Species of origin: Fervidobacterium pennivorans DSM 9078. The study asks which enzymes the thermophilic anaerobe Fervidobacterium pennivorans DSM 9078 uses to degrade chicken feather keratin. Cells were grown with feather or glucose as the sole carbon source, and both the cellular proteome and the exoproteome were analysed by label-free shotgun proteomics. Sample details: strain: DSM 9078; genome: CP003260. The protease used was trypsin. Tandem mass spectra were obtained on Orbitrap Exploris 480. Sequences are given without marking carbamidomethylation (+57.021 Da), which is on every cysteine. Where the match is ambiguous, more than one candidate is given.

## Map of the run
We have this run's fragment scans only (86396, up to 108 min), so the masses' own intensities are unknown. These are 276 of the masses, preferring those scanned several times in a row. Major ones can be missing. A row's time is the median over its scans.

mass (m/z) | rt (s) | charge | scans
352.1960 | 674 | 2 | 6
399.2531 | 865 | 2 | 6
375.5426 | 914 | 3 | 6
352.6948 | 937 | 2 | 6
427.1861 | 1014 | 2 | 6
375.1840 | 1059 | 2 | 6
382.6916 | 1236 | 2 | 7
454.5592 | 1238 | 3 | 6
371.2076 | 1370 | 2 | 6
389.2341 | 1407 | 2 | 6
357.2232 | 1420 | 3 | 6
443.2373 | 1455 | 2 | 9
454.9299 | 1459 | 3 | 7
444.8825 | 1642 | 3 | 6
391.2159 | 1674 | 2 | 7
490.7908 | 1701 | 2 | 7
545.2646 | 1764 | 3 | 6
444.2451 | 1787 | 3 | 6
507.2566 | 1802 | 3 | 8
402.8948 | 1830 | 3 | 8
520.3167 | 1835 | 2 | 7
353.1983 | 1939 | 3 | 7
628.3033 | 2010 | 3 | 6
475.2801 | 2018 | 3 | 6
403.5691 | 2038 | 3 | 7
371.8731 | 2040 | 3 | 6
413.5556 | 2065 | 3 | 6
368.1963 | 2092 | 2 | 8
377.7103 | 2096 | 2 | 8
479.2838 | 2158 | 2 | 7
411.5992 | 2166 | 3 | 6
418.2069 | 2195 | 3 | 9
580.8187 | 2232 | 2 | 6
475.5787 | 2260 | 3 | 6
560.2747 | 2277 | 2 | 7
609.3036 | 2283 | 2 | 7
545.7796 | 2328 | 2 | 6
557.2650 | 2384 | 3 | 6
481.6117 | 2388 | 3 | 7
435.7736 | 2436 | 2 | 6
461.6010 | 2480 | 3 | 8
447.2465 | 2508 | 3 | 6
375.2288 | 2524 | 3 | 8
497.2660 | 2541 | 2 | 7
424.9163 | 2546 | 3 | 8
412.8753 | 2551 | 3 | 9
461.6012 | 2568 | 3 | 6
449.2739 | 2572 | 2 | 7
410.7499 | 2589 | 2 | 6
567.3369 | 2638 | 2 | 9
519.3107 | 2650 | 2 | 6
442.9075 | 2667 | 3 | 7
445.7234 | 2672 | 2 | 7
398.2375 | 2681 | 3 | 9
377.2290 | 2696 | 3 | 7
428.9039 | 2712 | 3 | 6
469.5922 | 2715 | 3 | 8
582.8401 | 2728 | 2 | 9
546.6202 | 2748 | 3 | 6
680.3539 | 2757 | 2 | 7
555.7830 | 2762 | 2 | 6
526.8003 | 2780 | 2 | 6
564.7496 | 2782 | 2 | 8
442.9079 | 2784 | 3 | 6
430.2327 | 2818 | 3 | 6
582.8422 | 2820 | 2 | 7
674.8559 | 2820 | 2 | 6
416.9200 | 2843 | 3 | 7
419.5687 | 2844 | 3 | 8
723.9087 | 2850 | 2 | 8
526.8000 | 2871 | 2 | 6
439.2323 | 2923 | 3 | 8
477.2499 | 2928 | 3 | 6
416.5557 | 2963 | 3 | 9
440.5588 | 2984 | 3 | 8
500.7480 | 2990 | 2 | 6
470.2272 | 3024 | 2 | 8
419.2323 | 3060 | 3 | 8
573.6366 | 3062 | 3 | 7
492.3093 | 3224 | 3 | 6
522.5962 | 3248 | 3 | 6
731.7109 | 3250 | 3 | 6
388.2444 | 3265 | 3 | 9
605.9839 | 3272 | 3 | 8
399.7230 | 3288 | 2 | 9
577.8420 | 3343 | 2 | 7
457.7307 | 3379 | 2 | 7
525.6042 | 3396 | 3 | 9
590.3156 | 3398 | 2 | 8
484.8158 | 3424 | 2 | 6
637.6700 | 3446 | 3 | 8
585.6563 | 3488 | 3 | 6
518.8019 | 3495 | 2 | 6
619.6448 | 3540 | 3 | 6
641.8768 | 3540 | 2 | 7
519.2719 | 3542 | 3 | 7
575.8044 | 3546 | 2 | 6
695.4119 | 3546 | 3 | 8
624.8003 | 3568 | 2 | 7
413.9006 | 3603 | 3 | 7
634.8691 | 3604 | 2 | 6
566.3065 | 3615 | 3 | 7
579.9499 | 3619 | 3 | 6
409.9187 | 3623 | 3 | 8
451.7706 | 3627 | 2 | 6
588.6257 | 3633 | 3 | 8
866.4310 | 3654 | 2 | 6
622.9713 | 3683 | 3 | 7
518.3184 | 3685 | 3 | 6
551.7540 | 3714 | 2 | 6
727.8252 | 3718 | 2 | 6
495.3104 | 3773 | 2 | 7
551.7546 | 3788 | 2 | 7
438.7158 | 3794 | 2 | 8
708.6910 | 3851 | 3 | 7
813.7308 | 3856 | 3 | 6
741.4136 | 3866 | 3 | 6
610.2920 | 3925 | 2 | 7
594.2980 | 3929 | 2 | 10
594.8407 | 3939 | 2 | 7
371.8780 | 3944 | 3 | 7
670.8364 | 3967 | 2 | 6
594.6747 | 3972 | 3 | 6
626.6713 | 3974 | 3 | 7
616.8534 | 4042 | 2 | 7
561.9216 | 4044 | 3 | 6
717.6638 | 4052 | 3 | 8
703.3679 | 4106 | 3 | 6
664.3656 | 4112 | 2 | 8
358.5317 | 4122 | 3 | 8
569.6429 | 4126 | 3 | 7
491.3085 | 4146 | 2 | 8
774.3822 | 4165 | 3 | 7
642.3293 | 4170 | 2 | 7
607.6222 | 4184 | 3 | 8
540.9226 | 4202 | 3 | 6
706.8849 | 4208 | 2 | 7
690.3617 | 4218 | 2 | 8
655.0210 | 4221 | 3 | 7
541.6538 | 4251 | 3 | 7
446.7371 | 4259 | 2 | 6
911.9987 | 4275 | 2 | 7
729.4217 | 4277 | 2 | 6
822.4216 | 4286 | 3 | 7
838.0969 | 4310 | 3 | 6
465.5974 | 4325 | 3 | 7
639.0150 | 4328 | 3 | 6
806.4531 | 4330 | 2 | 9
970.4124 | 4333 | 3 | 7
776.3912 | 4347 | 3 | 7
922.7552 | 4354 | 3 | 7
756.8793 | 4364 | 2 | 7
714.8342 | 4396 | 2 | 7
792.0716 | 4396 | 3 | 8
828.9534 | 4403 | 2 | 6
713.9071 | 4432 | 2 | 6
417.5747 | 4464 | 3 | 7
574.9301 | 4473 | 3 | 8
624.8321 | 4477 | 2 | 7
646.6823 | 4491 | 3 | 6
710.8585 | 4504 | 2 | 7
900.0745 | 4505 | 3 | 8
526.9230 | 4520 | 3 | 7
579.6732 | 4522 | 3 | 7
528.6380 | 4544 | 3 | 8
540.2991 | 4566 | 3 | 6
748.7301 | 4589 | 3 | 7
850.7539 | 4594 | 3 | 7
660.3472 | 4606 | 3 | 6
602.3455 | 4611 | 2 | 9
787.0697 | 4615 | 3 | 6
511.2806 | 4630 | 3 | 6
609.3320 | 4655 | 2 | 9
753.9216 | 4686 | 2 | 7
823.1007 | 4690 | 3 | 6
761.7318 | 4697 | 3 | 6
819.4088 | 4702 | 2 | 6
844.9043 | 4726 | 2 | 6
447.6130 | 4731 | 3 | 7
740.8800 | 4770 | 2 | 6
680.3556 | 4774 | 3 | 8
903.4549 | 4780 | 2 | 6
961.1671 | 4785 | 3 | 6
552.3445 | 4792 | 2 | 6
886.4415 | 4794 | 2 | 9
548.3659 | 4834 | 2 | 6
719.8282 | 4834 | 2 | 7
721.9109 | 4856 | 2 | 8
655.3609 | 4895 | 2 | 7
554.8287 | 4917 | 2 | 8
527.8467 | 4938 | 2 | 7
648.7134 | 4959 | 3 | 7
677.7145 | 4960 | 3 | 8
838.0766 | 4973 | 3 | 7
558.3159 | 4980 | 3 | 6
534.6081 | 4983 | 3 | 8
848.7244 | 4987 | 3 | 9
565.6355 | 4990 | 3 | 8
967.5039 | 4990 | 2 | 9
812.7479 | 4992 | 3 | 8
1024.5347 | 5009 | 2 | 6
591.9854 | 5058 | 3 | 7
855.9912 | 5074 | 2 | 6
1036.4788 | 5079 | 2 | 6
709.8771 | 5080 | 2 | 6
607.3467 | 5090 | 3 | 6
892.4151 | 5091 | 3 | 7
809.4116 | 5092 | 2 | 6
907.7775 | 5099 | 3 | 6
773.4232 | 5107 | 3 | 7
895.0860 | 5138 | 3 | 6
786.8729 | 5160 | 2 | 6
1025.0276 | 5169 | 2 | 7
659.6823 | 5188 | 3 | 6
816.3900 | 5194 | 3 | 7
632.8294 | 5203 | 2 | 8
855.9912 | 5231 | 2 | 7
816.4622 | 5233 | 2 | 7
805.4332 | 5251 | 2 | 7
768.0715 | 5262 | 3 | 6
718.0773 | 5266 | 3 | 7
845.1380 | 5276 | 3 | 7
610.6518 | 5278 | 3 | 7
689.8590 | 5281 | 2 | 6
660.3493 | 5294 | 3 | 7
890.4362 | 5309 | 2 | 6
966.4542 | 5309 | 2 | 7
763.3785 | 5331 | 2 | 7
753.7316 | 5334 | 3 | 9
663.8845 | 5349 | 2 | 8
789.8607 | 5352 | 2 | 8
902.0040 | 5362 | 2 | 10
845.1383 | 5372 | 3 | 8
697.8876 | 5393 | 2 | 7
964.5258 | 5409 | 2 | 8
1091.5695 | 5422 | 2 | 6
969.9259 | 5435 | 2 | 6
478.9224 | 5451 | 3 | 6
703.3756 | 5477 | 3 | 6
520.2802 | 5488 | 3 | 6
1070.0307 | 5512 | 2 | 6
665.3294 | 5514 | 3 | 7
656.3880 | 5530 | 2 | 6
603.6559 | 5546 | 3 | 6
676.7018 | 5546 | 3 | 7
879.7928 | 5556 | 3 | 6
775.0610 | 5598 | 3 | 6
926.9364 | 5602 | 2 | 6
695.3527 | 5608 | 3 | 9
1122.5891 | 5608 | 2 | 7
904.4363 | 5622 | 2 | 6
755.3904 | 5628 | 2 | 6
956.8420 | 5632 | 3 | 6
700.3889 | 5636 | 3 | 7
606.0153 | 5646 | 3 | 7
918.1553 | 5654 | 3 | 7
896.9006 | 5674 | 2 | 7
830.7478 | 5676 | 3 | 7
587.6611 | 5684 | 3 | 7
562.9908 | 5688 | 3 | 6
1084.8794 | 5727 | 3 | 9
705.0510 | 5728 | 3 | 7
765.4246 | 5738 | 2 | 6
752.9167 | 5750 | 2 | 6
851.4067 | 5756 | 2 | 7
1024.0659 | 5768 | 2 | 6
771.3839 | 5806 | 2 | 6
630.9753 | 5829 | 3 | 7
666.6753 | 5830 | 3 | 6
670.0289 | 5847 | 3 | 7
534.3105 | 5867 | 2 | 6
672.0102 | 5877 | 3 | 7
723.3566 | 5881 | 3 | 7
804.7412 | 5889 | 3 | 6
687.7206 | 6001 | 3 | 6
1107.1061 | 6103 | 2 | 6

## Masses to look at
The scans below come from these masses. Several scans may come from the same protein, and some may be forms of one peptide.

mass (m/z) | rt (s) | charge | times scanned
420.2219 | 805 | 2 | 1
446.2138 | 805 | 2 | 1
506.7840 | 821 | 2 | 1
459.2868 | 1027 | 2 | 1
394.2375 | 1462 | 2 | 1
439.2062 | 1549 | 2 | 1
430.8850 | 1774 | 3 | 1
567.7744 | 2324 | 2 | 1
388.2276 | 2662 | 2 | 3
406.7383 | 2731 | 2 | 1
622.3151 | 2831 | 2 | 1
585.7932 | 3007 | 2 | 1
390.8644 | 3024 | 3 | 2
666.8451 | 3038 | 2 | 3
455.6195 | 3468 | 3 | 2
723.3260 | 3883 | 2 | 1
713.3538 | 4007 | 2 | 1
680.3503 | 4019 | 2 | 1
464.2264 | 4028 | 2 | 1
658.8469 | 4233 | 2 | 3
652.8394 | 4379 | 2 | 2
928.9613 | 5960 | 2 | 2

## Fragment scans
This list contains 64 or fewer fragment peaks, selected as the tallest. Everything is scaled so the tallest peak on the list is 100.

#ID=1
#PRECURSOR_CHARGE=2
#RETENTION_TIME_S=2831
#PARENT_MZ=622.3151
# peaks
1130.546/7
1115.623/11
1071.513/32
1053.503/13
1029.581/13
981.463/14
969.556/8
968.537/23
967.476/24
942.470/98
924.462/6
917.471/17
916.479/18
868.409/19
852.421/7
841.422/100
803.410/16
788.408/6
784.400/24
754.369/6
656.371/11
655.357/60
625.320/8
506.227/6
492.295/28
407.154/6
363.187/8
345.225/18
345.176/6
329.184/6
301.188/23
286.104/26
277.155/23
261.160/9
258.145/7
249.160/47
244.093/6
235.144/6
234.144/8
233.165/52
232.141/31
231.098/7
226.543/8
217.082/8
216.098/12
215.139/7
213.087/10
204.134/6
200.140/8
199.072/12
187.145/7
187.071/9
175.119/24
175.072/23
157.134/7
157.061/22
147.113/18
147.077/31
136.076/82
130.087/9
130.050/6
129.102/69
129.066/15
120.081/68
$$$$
Fragment assignments: 147.113 [y1], 234.144 [y2], 363.187 [y3], 625.320 [y5], 754.369 [y6], 868.409 [y7], 967.476 [y8], 1130.546 [y9], 277.155 [b2], 129.102 [y1-18], 130.087 [y1-17], 345.176 [y3-18], 249.160 [a2], 407.154 [internal NEY], 506.227 [internal YVNE], 136.076 [Imm-Y]
Rank 1: LYVNEYVESK
Confidence: almost certain
Other candidates: none found
Apparently also in the isolation window: SSETGEYFIGR (2+), giving 175.072 [b2], 175.119 [y1], 232.141 [y2], 345.225 [y3], 492.295 [y4], 655.357 [y5], 784.400 [y6], 841.422 [y7], 942.470 [y8], 1071.513 [y9]

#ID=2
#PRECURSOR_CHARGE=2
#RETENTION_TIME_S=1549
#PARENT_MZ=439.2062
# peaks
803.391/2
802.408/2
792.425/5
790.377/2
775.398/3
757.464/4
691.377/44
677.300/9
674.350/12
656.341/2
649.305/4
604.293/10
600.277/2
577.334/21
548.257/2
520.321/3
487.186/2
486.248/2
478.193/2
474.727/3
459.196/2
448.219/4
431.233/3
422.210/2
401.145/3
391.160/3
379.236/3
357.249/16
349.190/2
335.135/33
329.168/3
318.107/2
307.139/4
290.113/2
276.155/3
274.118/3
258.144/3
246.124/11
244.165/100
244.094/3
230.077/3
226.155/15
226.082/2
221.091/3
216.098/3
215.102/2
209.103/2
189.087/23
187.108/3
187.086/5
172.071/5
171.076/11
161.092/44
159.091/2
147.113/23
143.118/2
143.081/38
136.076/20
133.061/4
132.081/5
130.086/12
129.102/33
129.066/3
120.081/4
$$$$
Fragment assignments: 147.113 [y1], 276.155 [y2], 604.293 [y5], 790.377 [y6], 274.118 [b2], 129.102 [y1-18], 130.086 [y1-17], 258.144 [y2-18], 246.124 [a2], 159.091 [Imm-W]
Rank 1: SWNDVEK
Confidence: about even
Other candidates: none found

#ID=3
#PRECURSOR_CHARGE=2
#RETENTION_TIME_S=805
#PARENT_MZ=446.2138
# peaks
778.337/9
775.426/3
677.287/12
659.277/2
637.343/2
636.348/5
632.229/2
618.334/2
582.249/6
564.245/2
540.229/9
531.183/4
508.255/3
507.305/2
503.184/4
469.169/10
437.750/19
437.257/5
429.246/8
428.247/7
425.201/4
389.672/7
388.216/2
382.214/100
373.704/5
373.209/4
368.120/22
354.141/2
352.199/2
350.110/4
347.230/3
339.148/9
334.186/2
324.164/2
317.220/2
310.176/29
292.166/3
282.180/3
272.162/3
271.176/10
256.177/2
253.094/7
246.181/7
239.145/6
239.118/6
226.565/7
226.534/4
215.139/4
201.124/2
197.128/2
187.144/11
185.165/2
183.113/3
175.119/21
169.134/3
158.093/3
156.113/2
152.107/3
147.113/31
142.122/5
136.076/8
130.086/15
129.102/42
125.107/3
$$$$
Fragment assignments: 147.113 [y1], 310.176 [y2], 425.201 [y3], 540.229 [y4], 677.287 [y5], 339.148 [y5^2], 778.337 [y6], 389.672 [y6^2], 215.139 [b2], 352.199 [b3], 582.249 [b5], 129.102 [y1-18], 130.086 [y1-17], 292.166 [y2-18], 659.277 [y5-18], 197.128 [b2-18], 334.186 [b3-18], 564.245 [b5-18], 187.144 [a2], 354.141 [internal THD], 368.120 [internal HDD], 469.169 [internal THDD], 531.183 [internal HDDY], 136.076 [Imm-Y]
Rank 1: LTHDDYK
Confidence: almost certain
Other candidates: none found

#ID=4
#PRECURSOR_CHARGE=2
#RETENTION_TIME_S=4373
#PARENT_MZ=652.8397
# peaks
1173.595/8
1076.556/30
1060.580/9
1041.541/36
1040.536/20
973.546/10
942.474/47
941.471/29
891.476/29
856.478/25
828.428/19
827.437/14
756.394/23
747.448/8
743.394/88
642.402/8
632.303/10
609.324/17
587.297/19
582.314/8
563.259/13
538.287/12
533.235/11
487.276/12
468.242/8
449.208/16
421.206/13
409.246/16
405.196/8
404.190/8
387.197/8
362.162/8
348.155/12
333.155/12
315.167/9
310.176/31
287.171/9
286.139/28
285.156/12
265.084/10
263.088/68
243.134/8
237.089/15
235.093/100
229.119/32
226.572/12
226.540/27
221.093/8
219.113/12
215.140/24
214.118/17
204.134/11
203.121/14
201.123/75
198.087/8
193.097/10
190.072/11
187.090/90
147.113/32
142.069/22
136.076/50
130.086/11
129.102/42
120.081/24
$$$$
Fragment assignments: 147.113 [y1], 405.196 [y3], 743.394 [y7], 856.478 [y8], 1076.556 [y10], 229.119 [b2], 286.139 [b3], 449.208 [b4], 129.102 [y1-18], 130.086 [y1-17], 315.167 [y6-17^2], 201.123 [a2], 421.206 [a4], 468.242 [internal PGALE], 136.076 [Imm-Y]
Rank 1: DIGYLPGALEEK
Confidence: almost certain
Other candidates: none found
Apparently also in the isolation window: MMVNAFAEVYK (2+), giving 263.088 [b2], 310.176 [y2], 409.246 [y3], 538.287 [y4], 609.324 [y5], 756.394 [y6], 941.471 [y8], 1040.536 [y9]

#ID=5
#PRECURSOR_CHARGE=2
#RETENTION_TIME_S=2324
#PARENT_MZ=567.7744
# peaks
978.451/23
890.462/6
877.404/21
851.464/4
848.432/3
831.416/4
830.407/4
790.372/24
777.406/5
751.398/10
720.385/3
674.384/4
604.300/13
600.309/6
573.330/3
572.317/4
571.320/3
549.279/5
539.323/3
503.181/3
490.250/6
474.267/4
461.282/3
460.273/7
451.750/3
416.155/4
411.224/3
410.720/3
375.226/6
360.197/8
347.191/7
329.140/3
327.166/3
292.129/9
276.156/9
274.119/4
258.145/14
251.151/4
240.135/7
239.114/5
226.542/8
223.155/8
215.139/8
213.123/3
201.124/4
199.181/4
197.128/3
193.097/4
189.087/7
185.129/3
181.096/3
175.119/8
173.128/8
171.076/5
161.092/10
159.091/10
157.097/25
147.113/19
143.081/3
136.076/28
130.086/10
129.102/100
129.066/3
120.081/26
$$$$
Fragment assignments: 147.113 [y1], 276.156 [y2], 375.226 [y3], 490.250 [y4], 790.372 [y6], 877.404 [y7], 978.451 [y8], 157.097 [b2], 258.145 [b3], 130.086 [y1-17], 240.135 [b3-18], 327.166 [b4-18], 129.102 [a2], 161.092 [internal TS-28], 171.076 [internal TS-18], 173.128 [internal VT-28], 189.087 [internal TS], 201.124 [internal VT], 274.119 [internal SW], 416.155 [internal WND], 159.091 [Imm-W]
Rank 1: GVTSWNDVEK
Confidence: almost certain
Other candidates: none found

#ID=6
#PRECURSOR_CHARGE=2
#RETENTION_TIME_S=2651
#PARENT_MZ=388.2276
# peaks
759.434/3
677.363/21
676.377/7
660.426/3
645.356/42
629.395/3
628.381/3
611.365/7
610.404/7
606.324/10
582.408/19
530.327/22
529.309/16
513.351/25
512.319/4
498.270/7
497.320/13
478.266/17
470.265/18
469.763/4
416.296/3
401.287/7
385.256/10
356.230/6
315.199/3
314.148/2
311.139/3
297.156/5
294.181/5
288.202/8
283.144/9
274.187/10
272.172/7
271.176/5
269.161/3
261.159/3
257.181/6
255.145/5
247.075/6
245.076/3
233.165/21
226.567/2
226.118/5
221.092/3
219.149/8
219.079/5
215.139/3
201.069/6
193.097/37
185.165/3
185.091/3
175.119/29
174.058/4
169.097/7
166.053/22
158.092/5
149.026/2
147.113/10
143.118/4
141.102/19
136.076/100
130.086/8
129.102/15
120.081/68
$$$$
Fragment assignments: 175.119 [y1], 272.172 [y2], 529.309 [y5], 676.377 [y6], 158.092 [y1-17], 255.145 [y2-17], 219.149 [a2], 120.081 [Imm-F]
Rank 1: VFGISPR
Confidence: highly likely
Other candidates: none found

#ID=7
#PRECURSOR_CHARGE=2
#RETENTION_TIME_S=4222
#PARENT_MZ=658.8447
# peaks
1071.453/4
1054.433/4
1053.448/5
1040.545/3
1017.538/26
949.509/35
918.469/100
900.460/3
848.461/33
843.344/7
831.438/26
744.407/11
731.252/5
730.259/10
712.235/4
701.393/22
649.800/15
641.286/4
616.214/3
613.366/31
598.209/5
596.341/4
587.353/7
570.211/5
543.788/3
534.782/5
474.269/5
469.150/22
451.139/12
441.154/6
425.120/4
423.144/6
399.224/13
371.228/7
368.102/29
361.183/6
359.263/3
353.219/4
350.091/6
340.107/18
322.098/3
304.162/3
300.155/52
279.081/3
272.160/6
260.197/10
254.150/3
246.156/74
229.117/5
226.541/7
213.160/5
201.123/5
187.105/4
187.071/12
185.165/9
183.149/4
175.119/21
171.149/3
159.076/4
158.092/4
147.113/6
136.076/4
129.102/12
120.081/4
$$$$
Fragment assignments: 175.119 [y1], 304.162 [y2], 613.366 [y5], 744.407 [y6], 831.438 [y7], 918.469 [y8], 1017.538 [y9], 187.071 [b2], 300.155 [b3], 399.224 [b4], 158.092 [y1-17], 596.341 [y5-17], 900.460 [y8-18], 159.076 [a2], 272.160 [a3], 371.228 [a4], 185.165 [internal LV-28], 201.123 [internal DL-28], 213.160 [internal LV], 229.117 [internal DL]
Rank 1: ADLVSSMPLVER
Confidence: almost certain
Other candidates: none found

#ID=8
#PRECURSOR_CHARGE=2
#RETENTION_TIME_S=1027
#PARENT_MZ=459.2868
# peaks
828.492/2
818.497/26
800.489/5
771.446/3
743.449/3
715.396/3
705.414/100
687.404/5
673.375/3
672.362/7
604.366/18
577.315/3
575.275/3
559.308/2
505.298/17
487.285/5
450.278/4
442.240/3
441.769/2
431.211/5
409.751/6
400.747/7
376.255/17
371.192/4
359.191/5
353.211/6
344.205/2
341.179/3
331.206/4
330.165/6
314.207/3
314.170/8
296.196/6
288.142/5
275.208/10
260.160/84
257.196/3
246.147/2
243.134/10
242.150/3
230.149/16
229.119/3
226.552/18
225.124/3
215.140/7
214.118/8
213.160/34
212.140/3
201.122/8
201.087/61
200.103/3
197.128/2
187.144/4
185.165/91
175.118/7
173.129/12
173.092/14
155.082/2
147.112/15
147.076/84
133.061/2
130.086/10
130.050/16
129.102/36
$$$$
Fragment assignments: 147.112 [y1], 275.208 [y2], 376.255 [y3], 505.298 [y4], 604.366 [y5], 705.414 [y6], 353.211 [y6^2], 818.497 [y7], 409.751 [y7^2], 213.160 [b2], 314.207 [b3], 129.102 [y1-18], 130.086 [y1-17], 257.196 [y2-18], 487.285 [y4-18], 687.404 [y6-18], 344.205 [y6-18^2], 800.489 [y7-18], 400.747 [y7-18^2], 296.196 [b3-18], 185.165 [a2], 450.278 [precursor-18^2], 173.129 [internal TV-28], 187.144 [internal LT-28], 197.128 [internal LT-18], 201.122 [internal TV], 212.140 [internal TK-18], 215.140 [internal LT], 229.119 [internal VE], 230.149 [internal TK], 330.165 [internal TVE], 341.179 [internal ETK-18], 359.191 [internal ETK], 431.211 [internal TVET]
Rank 1: VLTVETKK
Confidence: almost certain
Other candidates: none found

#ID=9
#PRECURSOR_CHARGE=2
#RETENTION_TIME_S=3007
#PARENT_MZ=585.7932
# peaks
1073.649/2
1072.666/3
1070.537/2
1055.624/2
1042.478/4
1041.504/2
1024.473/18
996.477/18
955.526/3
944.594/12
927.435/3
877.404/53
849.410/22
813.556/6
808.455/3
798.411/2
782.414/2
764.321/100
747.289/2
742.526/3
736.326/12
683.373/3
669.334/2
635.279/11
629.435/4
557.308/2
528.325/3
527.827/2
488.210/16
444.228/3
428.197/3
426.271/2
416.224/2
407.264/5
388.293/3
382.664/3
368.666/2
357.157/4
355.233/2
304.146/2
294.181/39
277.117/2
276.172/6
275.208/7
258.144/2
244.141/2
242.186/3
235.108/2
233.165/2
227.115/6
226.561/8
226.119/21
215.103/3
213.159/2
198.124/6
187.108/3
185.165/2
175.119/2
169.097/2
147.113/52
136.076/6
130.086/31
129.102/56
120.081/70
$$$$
Fragment assignments: 147.113 [y1], 294.181 [y2], 407.264 [y3], 683.373 [y5], 798.411 [y6], 244.141 [b2], 488.210 [b4], 635.279 [b5], 764.321 [b6], 382.664 [b6^2], 877.404 [b7], 1024.473 [b8], 129.102 [y1-18], 130.086 [y1-17], 276.172 [y2-18], 227.115 [b2-17], 747.289 [b6-17], 736.326 [a6], 849.410 [a7], 996.477 [a8], 277.117 [internal FE], 120.081 [Imm-F]
Rank 1: SREDFEIFK
Confidence: almost certain
Other candidates: none found

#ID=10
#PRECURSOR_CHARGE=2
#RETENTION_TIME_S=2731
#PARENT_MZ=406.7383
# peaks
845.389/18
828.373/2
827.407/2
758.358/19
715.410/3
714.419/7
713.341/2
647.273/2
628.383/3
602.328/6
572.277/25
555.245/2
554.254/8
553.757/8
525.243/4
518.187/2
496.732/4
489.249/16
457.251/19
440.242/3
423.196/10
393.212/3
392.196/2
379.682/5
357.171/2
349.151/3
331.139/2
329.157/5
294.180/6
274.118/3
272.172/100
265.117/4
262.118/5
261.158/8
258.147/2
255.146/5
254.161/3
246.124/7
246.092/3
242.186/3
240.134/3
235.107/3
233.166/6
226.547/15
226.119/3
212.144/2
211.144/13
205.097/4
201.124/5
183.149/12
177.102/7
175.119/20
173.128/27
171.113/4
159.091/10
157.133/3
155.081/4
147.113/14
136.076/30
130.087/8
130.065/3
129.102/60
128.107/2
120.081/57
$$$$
Fragment assignments: 147.113 [y1], 261.158 [y3], 392.196 [y4], 489.249 [y5], 602.328 [y6], 715.410 [y7], 211.144 [b2], 129.102 [y1-18], 130.087 [y1-17], 183.149 [a2]
Rank 1: PLIPMGGK
Confidence: highly likely
Other candidates: none found

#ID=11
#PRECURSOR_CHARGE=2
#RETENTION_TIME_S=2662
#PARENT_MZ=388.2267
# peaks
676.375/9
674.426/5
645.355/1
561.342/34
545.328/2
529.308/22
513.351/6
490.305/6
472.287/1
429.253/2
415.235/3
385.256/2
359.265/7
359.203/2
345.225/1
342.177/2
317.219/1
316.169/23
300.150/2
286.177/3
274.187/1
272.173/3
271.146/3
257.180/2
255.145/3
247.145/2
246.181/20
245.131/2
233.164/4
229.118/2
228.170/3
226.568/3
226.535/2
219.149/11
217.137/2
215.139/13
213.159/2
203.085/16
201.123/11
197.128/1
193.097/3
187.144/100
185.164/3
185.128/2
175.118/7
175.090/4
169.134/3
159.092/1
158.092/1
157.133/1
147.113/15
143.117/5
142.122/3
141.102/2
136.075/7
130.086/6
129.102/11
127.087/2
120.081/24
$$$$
The same precursor as scan 6 and at about the same time. The peaks in common include scan 6's y1, y2, y5 and y6.
Fragment assignments: 175.118 [y1], 272.173 [y2], 359.203 [y3], 472.287 [y4], 529.308 [y5], 676.375 [y6], 247.145 [b2], 158.092 [y1-17], 255.145 [y2-17], 342.177 [y3-17], 219.149 [a2], 120.081 [Imm-F]
Rank 1: VFGISPR
Confidence: almost certain
Other candidates: none found
Apparently also in the isolation window: TLAMIVK (2+), giving 147.113 [y1], 215.139 [b2], 246.181 [y2], 286.177 [b3], 359.265 [y3], 490.305 [y4], 561.342 [y5], 674.426 [y6]

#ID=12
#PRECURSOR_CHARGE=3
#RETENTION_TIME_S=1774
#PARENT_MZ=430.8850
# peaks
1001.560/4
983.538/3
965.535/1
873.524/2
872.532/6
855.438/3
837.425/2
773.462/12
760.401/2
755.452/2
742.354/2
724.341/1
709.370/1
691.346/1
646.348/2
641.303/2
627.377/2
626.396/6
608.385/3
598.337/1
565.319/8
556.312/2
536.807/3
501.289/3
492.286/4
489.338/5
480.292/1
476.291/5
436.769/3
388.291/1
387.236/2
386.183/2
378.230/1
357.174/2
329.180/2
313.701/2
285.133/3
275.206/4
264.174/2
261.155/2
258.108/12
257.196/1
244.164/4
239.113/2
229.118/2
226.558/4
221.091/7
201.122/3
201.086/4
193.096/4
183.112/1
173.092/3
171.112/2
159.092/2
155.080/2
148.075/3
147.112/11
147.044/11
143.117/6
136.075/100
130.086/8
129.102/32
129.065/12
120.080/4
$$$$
Fragment assignments: 646.348 [y5], 760.401 [y6], 129.102 [a2], 159.092 [Imm-W]
Rank 1: GVTSWNDVEKR
Confidence: less likely
Other candidates: none found

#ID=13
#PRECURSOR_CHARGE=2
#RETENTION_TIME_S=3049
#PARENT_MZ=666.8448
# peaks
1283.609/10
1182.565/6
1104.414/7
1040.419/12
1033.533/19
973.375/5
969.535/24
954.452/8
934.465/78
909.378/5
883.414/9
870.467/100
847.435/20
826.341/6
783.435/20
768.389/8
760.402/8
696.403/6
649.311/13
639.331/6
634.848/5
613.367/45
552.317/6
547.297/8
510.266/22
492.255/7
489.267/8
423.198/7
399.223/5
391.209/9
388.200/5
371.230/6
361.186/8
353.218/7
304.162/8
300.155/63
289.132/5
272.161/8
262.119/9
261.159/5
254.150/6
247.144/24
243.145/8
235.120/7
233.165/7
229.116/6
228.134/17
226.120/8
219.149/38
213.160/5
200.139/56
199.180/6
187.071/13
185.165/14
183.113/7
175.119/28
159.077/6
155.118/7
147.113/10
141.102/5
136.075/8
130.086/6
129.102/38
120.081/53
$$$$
Relative to scan 7, the neutral mass is about 16.00 Da heavier. Shared peaks include that scan's b2, b3, b4, y1, y2 and y5. Shifted by that mass: that scan's y6 to 760.402, y7 to 847.435, y8 to 934.465, y9 to 1033.533.
Fragment assignments: 175.119 [y1], 304.162 [y2], 613.367 [y5], 760.402 [y6], 847.435 [y7], 934.465 [y8], 1033.533 [y9], 187.071 [b2], 300.155 [b3], 399.223 [b4], 696.403 [y6-64], 783.435 [y7-64], 870.467 [y8-64], 969.535 [y9-64], 159.077 [a2], 272.161 [a3], 371.230 [a4], 634.848 [precursor-64^2]
Rank 1: ADLVSSM(ox)PLVER
Confidence: almost certain
Other candidates: none found
Apparently also in the isolation window: VFLLNKTDLADSEYNKK (3+), giving 147.113 [y1], 247.144 [b2], 552.317 [y4], 768.389 [y6], 883.414 [y7], 954.452 [y8], 1182.565 [y10], 1283.609 [y11]

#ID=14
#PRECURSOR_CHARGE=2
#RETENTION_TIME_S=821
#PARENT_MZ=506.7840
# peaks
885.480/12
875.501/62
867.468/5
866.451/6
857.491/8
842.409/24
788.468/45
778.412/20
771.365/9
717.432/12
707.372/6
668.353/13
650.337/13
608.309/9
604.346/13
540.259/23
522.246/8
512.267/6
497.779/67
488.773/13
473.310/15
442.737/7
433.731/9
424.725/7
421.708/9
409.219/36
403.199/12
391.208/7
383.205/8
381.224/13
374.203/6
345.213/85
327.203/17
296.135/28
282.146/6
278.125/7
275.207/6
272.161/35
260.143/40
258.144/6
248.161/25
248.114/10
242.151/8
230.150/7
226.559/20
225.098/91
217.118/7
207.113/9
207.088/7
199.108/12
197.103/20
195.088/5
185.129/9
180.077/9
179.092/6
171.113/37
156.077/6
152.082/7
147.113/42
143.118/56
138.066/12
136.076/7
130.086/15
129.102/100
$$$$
Fragment assignments: 147.113 [y1], 248.161 [y2], 345.213 [y3], 473.310 [y4], 604.346 [y5], 717.432 [y6], 788.468 [y7], 875.501 [y8], 225.098 [b2], 296.135 [b3], 409.219 [b4], 540.259 [b5], 668.353 [b6], 383.205 [b7^2], 866.451 [b8], 433.731 [b8^2], 129.102 [y1-18], 130.086 [y1-17], 230.150 [y2-18], 327.203 [y3-18], 857.491 [y8-18], 207.088 [b2-18], 278.125 [b3-18], 391.208 [b4-18], 522.246 [b5-18], 650.337 [b6-18], 374.203 [b7-18^2], 424.725 [b8-18^2], 197.103 [a2], 381.224 [a4], 512.267 [a5], 497.779 [precursor-18^2], 185.129 [internal AI], 199.108 [internal PT], 260.143 [internal MK], 272.161 [internal SAI], 403.199 [internal SAIM]
Rank 1: HSAIMKPTK
Confidence: almost certain
Other candidates: none found
Apparently also in the isolation window: AVAYAM(ox)DKK (2+), giving 171.113 [b2], 242.151 [b3], 275.207 [y2], 608.309 [y5], 771.365 [y6], 842.409 [y7]

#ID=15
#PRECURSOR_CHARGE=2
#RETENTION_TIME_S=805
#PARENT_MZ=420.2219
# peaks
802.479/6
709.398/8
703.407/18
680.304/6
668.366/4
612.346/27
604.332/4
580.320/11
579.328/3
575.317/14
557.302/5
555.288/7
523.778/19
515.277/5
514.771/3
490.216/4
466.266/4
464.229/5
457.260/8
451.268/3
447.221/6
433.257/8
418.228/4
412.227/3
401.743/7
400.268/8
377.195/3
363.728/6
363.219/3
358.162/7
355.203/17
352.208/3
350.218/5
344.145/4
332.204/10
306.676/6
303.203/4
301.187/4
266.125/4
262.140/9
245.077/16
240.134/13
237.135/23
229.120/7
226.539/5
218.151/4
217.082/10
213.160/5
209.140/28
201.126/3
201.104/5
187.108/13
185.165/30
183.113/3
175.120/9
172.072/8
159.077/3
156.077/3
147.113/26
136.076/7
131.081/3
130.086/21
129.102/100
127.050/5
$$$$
Fragment assignments: 147.113 [y1], 303.203 [y3], 418.228 [y4], 555.288 [y5], 668.366 [y6], 172.072 [b2], 129.102 [y1-18], 130.086 [y1-17], 201.104 [y4-17^2]
Rank 1: GNLHDGVK
Confidence: highly likely
Other candidates: none found
Apparently also in the isolation window: VIDEVKKDNAK (3+), giving 213.160 [b2], 218.151 [y2], 447.221 [y4], 575.317 [y5], 703.407 [y6], 802.479 [y7]

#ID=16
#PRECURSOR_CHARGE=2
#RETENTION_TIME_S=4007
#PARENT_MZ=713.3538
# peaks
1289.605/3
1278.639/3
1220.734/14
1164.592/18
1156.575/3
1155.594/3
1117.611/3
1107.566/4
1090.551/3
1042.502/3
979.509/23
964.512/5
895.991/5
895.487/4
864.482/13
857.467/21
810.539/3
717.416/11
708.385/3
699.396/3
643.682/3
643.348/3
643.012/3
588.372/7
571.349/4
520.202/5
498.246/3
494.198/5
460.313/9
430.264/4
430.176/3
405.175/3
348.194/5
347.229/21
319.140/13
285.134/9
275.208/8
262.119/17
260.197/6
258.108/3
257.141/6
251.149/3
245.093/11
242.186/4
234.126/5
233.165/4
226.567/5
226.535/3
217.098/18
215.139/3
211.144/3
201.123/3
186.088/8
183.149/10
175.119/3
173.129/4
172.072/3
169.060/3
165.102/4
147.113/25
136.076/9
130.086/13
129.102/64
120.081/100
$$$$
Fragment assignments: 147.113 [y1], 260.197 [y2], 347.229 [y3], 460.313 [y4], 588.372 [y5], 717.416 [y6], 864.482 [y7], 979.509 [y8], 1107.566 [y9], 1164.592 [y10], 1278.639 [y11], 262.119 [b2], 319.140 [b3], 129.102 [y1-18], 130.086 [y1-17], 242.186 [y2-18], 571.349 [y5-17], 1090.551 [y9-17], 245.093 [b2-17], 430.176 [b4-17], 234.126 [a2], 172.072 [internal NG], 173.129 [internal IS-28], 186.088 [internal GQ], 201.123 [internal IS], 258.108 [internal EQ], 405.175 [internal FEQ], 520.202 [internal QDFE], 120.081 [Imm-F]
Rank 1: FNGQDFEQISLK
Confidence: almost certain
Other candidates: none found

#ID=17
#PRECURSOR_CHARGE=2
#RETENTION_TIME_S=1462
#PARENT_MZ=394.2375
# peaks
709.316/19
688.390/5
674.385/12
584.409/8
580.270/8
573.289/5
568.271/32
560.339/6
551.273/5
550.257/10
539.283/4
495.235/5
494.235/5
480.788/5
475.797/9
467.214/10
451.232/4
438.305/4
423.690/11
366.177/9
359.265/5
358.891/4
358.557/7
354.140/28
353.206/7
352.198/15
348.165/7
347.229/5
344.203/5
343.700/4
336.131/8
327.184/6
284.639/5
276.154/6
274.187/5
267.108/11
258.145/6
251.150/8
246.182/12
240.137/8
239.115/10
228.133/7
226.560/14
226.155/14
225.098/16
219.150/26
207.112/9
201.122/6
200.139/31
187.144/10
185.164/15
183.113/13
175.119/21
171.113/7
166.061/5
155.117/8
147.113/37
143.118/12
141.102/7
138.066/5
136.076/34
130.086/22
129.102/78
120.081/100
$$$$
Fragment assignments: 147.113 [y1], 347.229 [y3], 560.339 [y5], 674.385 [y6], 228.133 [b2], 129.102 [y1-18], 130.086 [y1-17], 200.139 [a2]
Rank 1: LNNVSLK
Confidence: about even
Other candidates: VTGGNIVK [less likely]
The evidence is split between these peptides.

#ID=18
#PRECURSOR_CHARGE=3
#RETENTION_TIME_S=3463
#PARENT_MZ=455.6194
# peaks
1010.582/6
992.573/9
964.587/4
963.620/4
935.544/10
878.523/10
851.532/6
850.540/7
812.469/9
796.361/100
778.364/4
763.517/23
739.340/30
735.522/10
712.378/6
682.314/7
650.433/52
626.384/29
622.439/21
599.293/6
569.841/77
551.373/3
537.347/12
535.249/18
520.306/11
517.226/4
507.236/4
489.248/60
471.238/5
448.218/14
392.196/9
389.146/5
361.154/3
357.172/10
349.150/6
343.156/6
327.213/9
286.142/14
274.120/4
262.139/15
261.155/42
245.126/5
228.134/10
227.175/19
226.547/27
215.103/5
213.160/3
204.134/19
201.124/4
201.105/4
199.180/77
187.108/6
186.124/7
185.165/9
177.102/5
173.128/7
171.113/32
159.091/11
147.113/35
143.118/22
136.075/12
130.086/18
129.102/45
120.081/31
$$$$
Relative to scan 10, this peptide measures about 552.37 Da heavier. The peaks in common include scan 10's y1, y3, y4 and y5. Shifted by that mass: that scan's b2 to 763.517 (b7 here).
Fragment assignments: 147.113 [y1], 204.134 [y2], 261.155 [y3], 392.196 [y4], 489.248 [y5], 245.126 [y5^2], 812.469 [y8], 520.306 [y10^2], 569.841 [y11^2], 626.384 [y12^2], 227.175 [b2], 650.433 [b6], 763.517 [b7], 129.102 [y1-18], 130.086 [y1-17], 186.124 [y2-18], 187.108 [y2-17], 199.180 [a2], 622.439 [a6], 735.522 [a7], 185.165 [internal IV-28], 213.160 [internal IV], 327.213 [internal VAR]
Rank 1: IIVARPLIPMGGK
Confidence: almost certain
Other candidates: none found
Apparently also in the isolation window: LGGFSWDK (2+), giving 171.113 [b2], 228.134 [b3], 262.139 [y2], 448.218 [y3], 535.249 [y4], 682.314 [y5], 739.340 [y6], 796.361 [y7]

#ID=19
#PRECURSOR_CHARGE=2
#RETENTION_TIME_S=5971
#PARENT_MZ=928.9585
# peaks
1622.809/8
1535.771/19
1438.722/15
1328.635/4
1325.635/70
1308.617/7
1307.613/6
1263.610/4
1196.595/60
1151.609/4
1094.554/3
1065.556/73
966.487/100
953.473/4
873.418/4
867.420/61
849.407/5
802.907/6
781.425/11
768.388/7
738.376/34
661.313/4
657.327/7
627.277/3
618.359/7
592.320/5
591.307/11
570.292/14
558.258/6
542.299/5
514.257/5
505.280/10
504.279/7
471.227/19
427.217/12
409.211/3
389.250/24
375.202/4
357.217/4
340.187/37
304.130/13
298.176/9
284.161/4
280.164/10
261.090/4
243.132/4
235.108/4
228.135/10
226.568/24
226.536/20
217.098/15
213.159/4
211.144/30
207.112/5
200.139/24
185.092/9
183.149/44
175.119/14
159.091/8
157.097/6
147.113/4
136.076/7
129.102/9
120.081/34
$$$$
Fragment assignments: 175.119 [y1], 389.250 [y3], 504.279 [y4], 591.307 [y5], 738.376 [y6], 867.420 [y7], 966.487 [y8], 1065.556 [y9], 1196.595 [y10], 1325.635 [y11], 1438.722 [y12], 1535.771 [y13], 768.388 [y13^2], 1622.809 [y14], 235.108 [b2], 661.313 [b6], 849.407 [y7-18], 1307.613 [y11-18], 1308.617 [y11-17], 802.907 [y14-18^2], 217.098 [b2-18], 304.130 [b3-18], 873.418 [b8-18], 207.112 [a2], 157.097 [internal SP-28], 183.149 [internal PI-28], 185.092 [internal SP], 211.144 [internal PI], 243.132 [internal IE], 261.090 [internal EM], 280.164 [internal SPI-18], 298.176 [internal SPI], 340.187 [internal PIE], 427.217 [internal SPIE], 471.227 [internal PIEM], 570.292 [internal PIEMV], 120.081 [Imm-F]
Rank 1: FSSPIEMVVEFSDTLR
Confidence: almost certain
Other candidates: none found

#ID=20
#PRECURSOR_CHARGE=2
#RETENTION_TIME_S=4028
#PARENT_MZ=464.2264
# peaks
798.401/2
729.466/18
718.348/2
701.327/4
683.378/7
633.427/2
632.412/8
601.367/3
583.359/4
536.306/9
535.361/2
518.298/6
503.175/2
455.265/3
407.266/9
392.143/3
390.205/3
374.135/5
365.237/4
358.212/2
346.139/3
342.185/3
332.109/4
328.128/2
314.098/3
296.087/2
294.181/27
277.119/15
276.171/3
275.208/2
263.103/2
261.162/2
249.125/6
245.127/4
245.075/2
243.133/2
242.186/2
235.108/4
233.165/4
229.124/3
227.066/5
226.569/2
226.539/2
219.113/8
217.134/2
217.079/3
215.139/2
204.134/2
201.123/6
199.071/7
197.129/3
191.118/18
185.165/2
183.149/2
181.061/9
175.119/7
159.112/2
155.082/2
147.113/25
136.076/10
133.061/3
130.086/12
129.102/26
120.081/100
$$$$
Against scan 9, the neutral mass is about 243.13 Da lighter. Recurring here: scan 9's y1, y2, y3, y5 and y6. Shifted by that mass: scan 9's b4 to 245.075 (b2 here), b5 to 392.143 (b3 here).
Fragment assignments: 147.113 [y1], 294.181 [y2], 407.266 [y3], 536.306 [y4], 683.378 [y5], 798.401 [y6], 245.075 [b2], 392.143 [b3], 129.102 [y1-18], 130.086 [y1-17], 276.171 [y2-18], 518.298 [y4-18], 227.066 [b2-18], 374.135 [b3-18], 503.175 [b4-18], 217.079 [a2], 215.139 [internal EI-28], 233.165 [internal IF-28], 235.108 [internal DF-28], 243.133 [internal EI], 249.125 [internal FE-28], 261.162 [internal IF], 263.103 [internal DF], 277.119 [internal FE], 390.205 [internal FEI], 120.081 [Imm-F]
Rank 1: EDFEIFK
Confidence: almost certain
Other candidates: none found

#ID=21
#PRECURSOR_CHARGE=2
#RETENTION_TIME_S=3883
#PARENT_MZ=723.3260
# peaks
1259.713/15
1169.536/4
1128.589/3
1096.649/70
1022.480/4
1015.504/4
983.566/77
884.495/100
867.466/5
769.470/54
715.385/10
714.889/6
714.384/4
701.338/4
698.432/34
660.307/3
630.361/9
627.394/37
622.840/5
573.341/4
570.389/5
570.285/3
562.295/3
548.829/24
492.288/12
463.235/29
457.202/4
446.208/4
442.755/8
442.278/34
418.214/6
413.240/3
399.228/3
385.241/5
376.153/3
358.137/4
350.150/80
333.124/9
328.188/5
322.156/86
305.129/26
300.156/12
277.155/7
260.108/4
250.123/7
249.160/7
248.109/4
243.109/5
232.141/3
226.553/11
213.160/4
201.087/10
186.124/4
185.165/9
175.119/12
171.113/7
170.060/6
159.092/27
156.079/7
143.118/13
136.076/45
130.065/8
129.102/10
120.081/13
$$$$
Fragment assignments: 156.079 [y1], 243.109 [y2], 358.137 [y3], 457.202 [y4], 570.285 [y5], 701.338 [y6], 171.113 [b2], 300.156 [b3], 143.118 [a2]
Rank 1: GLEGCEVMLVDSH
Confidence: more likely than not
Other candidates: none found

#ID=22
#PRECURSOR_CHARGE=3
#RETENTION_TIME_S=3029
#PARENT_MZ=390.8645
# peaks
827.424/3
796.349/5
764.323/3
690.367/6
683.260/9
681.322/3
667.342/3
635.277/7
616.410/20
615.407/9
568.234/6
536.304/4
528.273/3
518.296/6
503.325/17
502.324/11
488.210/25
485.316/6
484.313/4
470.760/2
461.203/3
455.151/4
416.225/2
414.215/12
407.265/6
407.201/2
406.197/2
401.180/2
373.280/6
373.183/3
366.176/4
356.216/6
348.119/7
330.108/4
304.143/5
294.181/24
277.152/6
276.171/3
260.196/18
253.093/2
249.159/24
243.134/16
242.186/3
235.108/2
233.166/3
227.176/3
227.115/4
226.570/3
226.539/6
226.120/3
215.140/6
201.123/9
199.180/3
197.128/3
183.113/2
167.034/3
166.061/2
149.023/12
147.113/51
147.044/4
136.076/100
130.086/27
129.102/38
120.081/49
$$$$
Same neutral mass as scan 9, at another charge and at about the same time. Recurring here: scan 9's b4, b5, b6, y1, y2 and y3.
Fragment assignments: 147.113 [y1], 294.181 [y2], 407.265 [y3], 536.304 [y4], 373.183 [b3], 488.210 [b4], 635.277 [b5], 764.323 [b6], 129.102 [y1-18], 130.086 [y1-17], 276.171 [y2-18], 277.152 [y2-17], 518.296 [y4-18], 227.115 [b2-17], 401.180 [internal RED], 120.081 [Imm-F]
Rank 1: SREDFEIFK
Confidence: almost certain
Other candidates: none found

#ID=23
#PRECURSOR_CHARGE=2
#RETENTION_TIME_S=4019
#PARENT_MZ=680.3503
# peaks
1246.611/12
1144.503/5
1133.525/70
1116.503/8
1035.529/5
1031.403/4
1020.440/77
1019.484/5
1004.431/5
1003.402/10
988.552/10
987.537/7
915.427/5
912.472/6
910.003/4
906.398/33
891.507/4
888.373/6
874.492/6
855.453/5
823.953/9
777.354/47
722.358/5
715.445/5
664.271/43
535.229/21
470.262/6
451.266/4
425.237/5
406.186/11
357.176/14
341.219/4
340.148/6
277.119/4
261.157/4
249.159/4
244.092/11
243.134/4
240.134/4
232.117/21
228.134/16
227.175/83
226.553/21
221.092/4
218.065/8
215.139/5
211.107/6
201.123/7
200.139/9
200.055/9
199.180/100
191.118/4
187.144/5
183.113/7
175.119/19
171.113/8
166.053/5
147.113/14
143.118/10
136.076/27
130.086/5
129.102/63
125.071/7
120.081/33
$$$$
Fragment assignments: 175.119 [y1], 406.186 [y3], 535.229 [y4], 664.271 [y5], 777.354 [y6], 906.398 [y7], 1020.440 [y8], 1133.525 [y9], 1246.611 [y10], 227.175 [b2], 1116.503 [y9-17], 199.180 [a2], 200.139 [internal LN-28], 215.139 [internal EL-28], 228.134 [internal LN], 243.134 [internal EL], 244.092 [internal NE], 341.219 [internal LLN], 357.176 [internal LNE], 470.262 [internal LLNE]
Rank 1: ILLNELEQ(deam)CAR
Confidence: almost certain
Other candidates: none found

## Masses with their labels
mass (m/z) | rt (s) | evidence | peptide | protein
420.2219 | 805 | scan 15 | GNLHDGVK | PhoH family protein (H9UCA9)
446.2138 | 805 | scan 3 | LTHDDYK | D-aminopeptidase (H9UF17)
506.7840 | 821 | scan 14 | HSAIMKPTK | D-aminopeptidase (H9UF17)
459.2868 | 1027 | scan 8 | VLTVETKK | D-aminopeptidase (H9UF17)
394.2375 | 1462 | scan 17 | LNNVSLK (uncertain) | PhoH family protein (H9UCA9), if the peptide is right
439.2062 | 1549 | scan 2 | SWNDVEK (only a guess) | D-aminopeptidase (H9UF17), if the peptide is right
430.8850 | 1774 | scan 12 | GVTSWNDVEKR (only a guess) | D-aminopeptidase (H9UF17), if the peptide is right
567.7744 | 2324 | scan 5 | GVTSWNDVEK | D-aminopeptidase (H9UF17)
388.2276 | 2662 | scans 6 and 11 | VFGISPR | PhoH family protein (H9UCA9)
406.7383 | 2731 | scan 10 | PLIPMGGK | PhoH family protein (H9UCA9)
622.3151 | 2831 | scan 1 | LYVNEYVESK | PhoH family protein (H9UCA9)
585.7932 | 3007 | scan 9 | SREDFEIFK | D-aminopeptidase (H9UF17)
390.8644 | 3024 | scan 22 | SREDFEIFK | D-aminopeptidase (H9UF17)
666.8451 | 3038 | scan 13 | ADLVSSM(ox)PLVER | D-aminopeptidase (H9UF17)
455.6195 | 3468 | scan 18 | IIVARPLIPMGGK | PhoH family protein (H9UCA9)
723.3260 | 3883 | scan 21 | GLEGCEVMLVDSH (uncertain) | D-aminopeptidase (H9UF17), if the peptide is right
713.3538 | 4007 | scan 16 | FNGQDFEQISLK | PhoH family protein (H9UCA9)
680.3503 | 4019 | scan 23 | ILLNELEQ(deam)CAR | D-aminopeptidase (H9UF17)
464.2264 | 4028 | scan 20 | EDFEIFK | D-aminopeptidase (H9UF17)
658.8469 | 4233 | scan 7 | ADLVSSMPLVER | D-aminopeptidase (H9UF17)
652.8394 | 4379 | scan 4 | DIGYLPGALEEK | PhoH family protein (H9UCA9)
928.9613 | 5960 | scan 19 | FSSPIEMVVEFSDTLR | D-aminopeptidase (H9UF17)

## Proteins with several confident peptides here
- Scans 1, 4, 6, 10, 11, 15, 16 and 18: 7 peptides of PhoH family protein (Ferpe_1045, H9UCA9). These scans cover residues 65-72, 172-181, 187-198, 201-207 and 257-281 of its 412 residues. Scan 17 may belong here too.
- Scans 3, 5, 7, 8, 9, 13, 14, 19, 20, 22 and 23: 9 peptides of D-aminopeptidase (Ferpe_2064, H9UF17). These scans cover residues 19-28, 172-179, 184-203, 209-245 and 253-259 of its 279 residues. Scans 2, 12 and 21 may belong here too.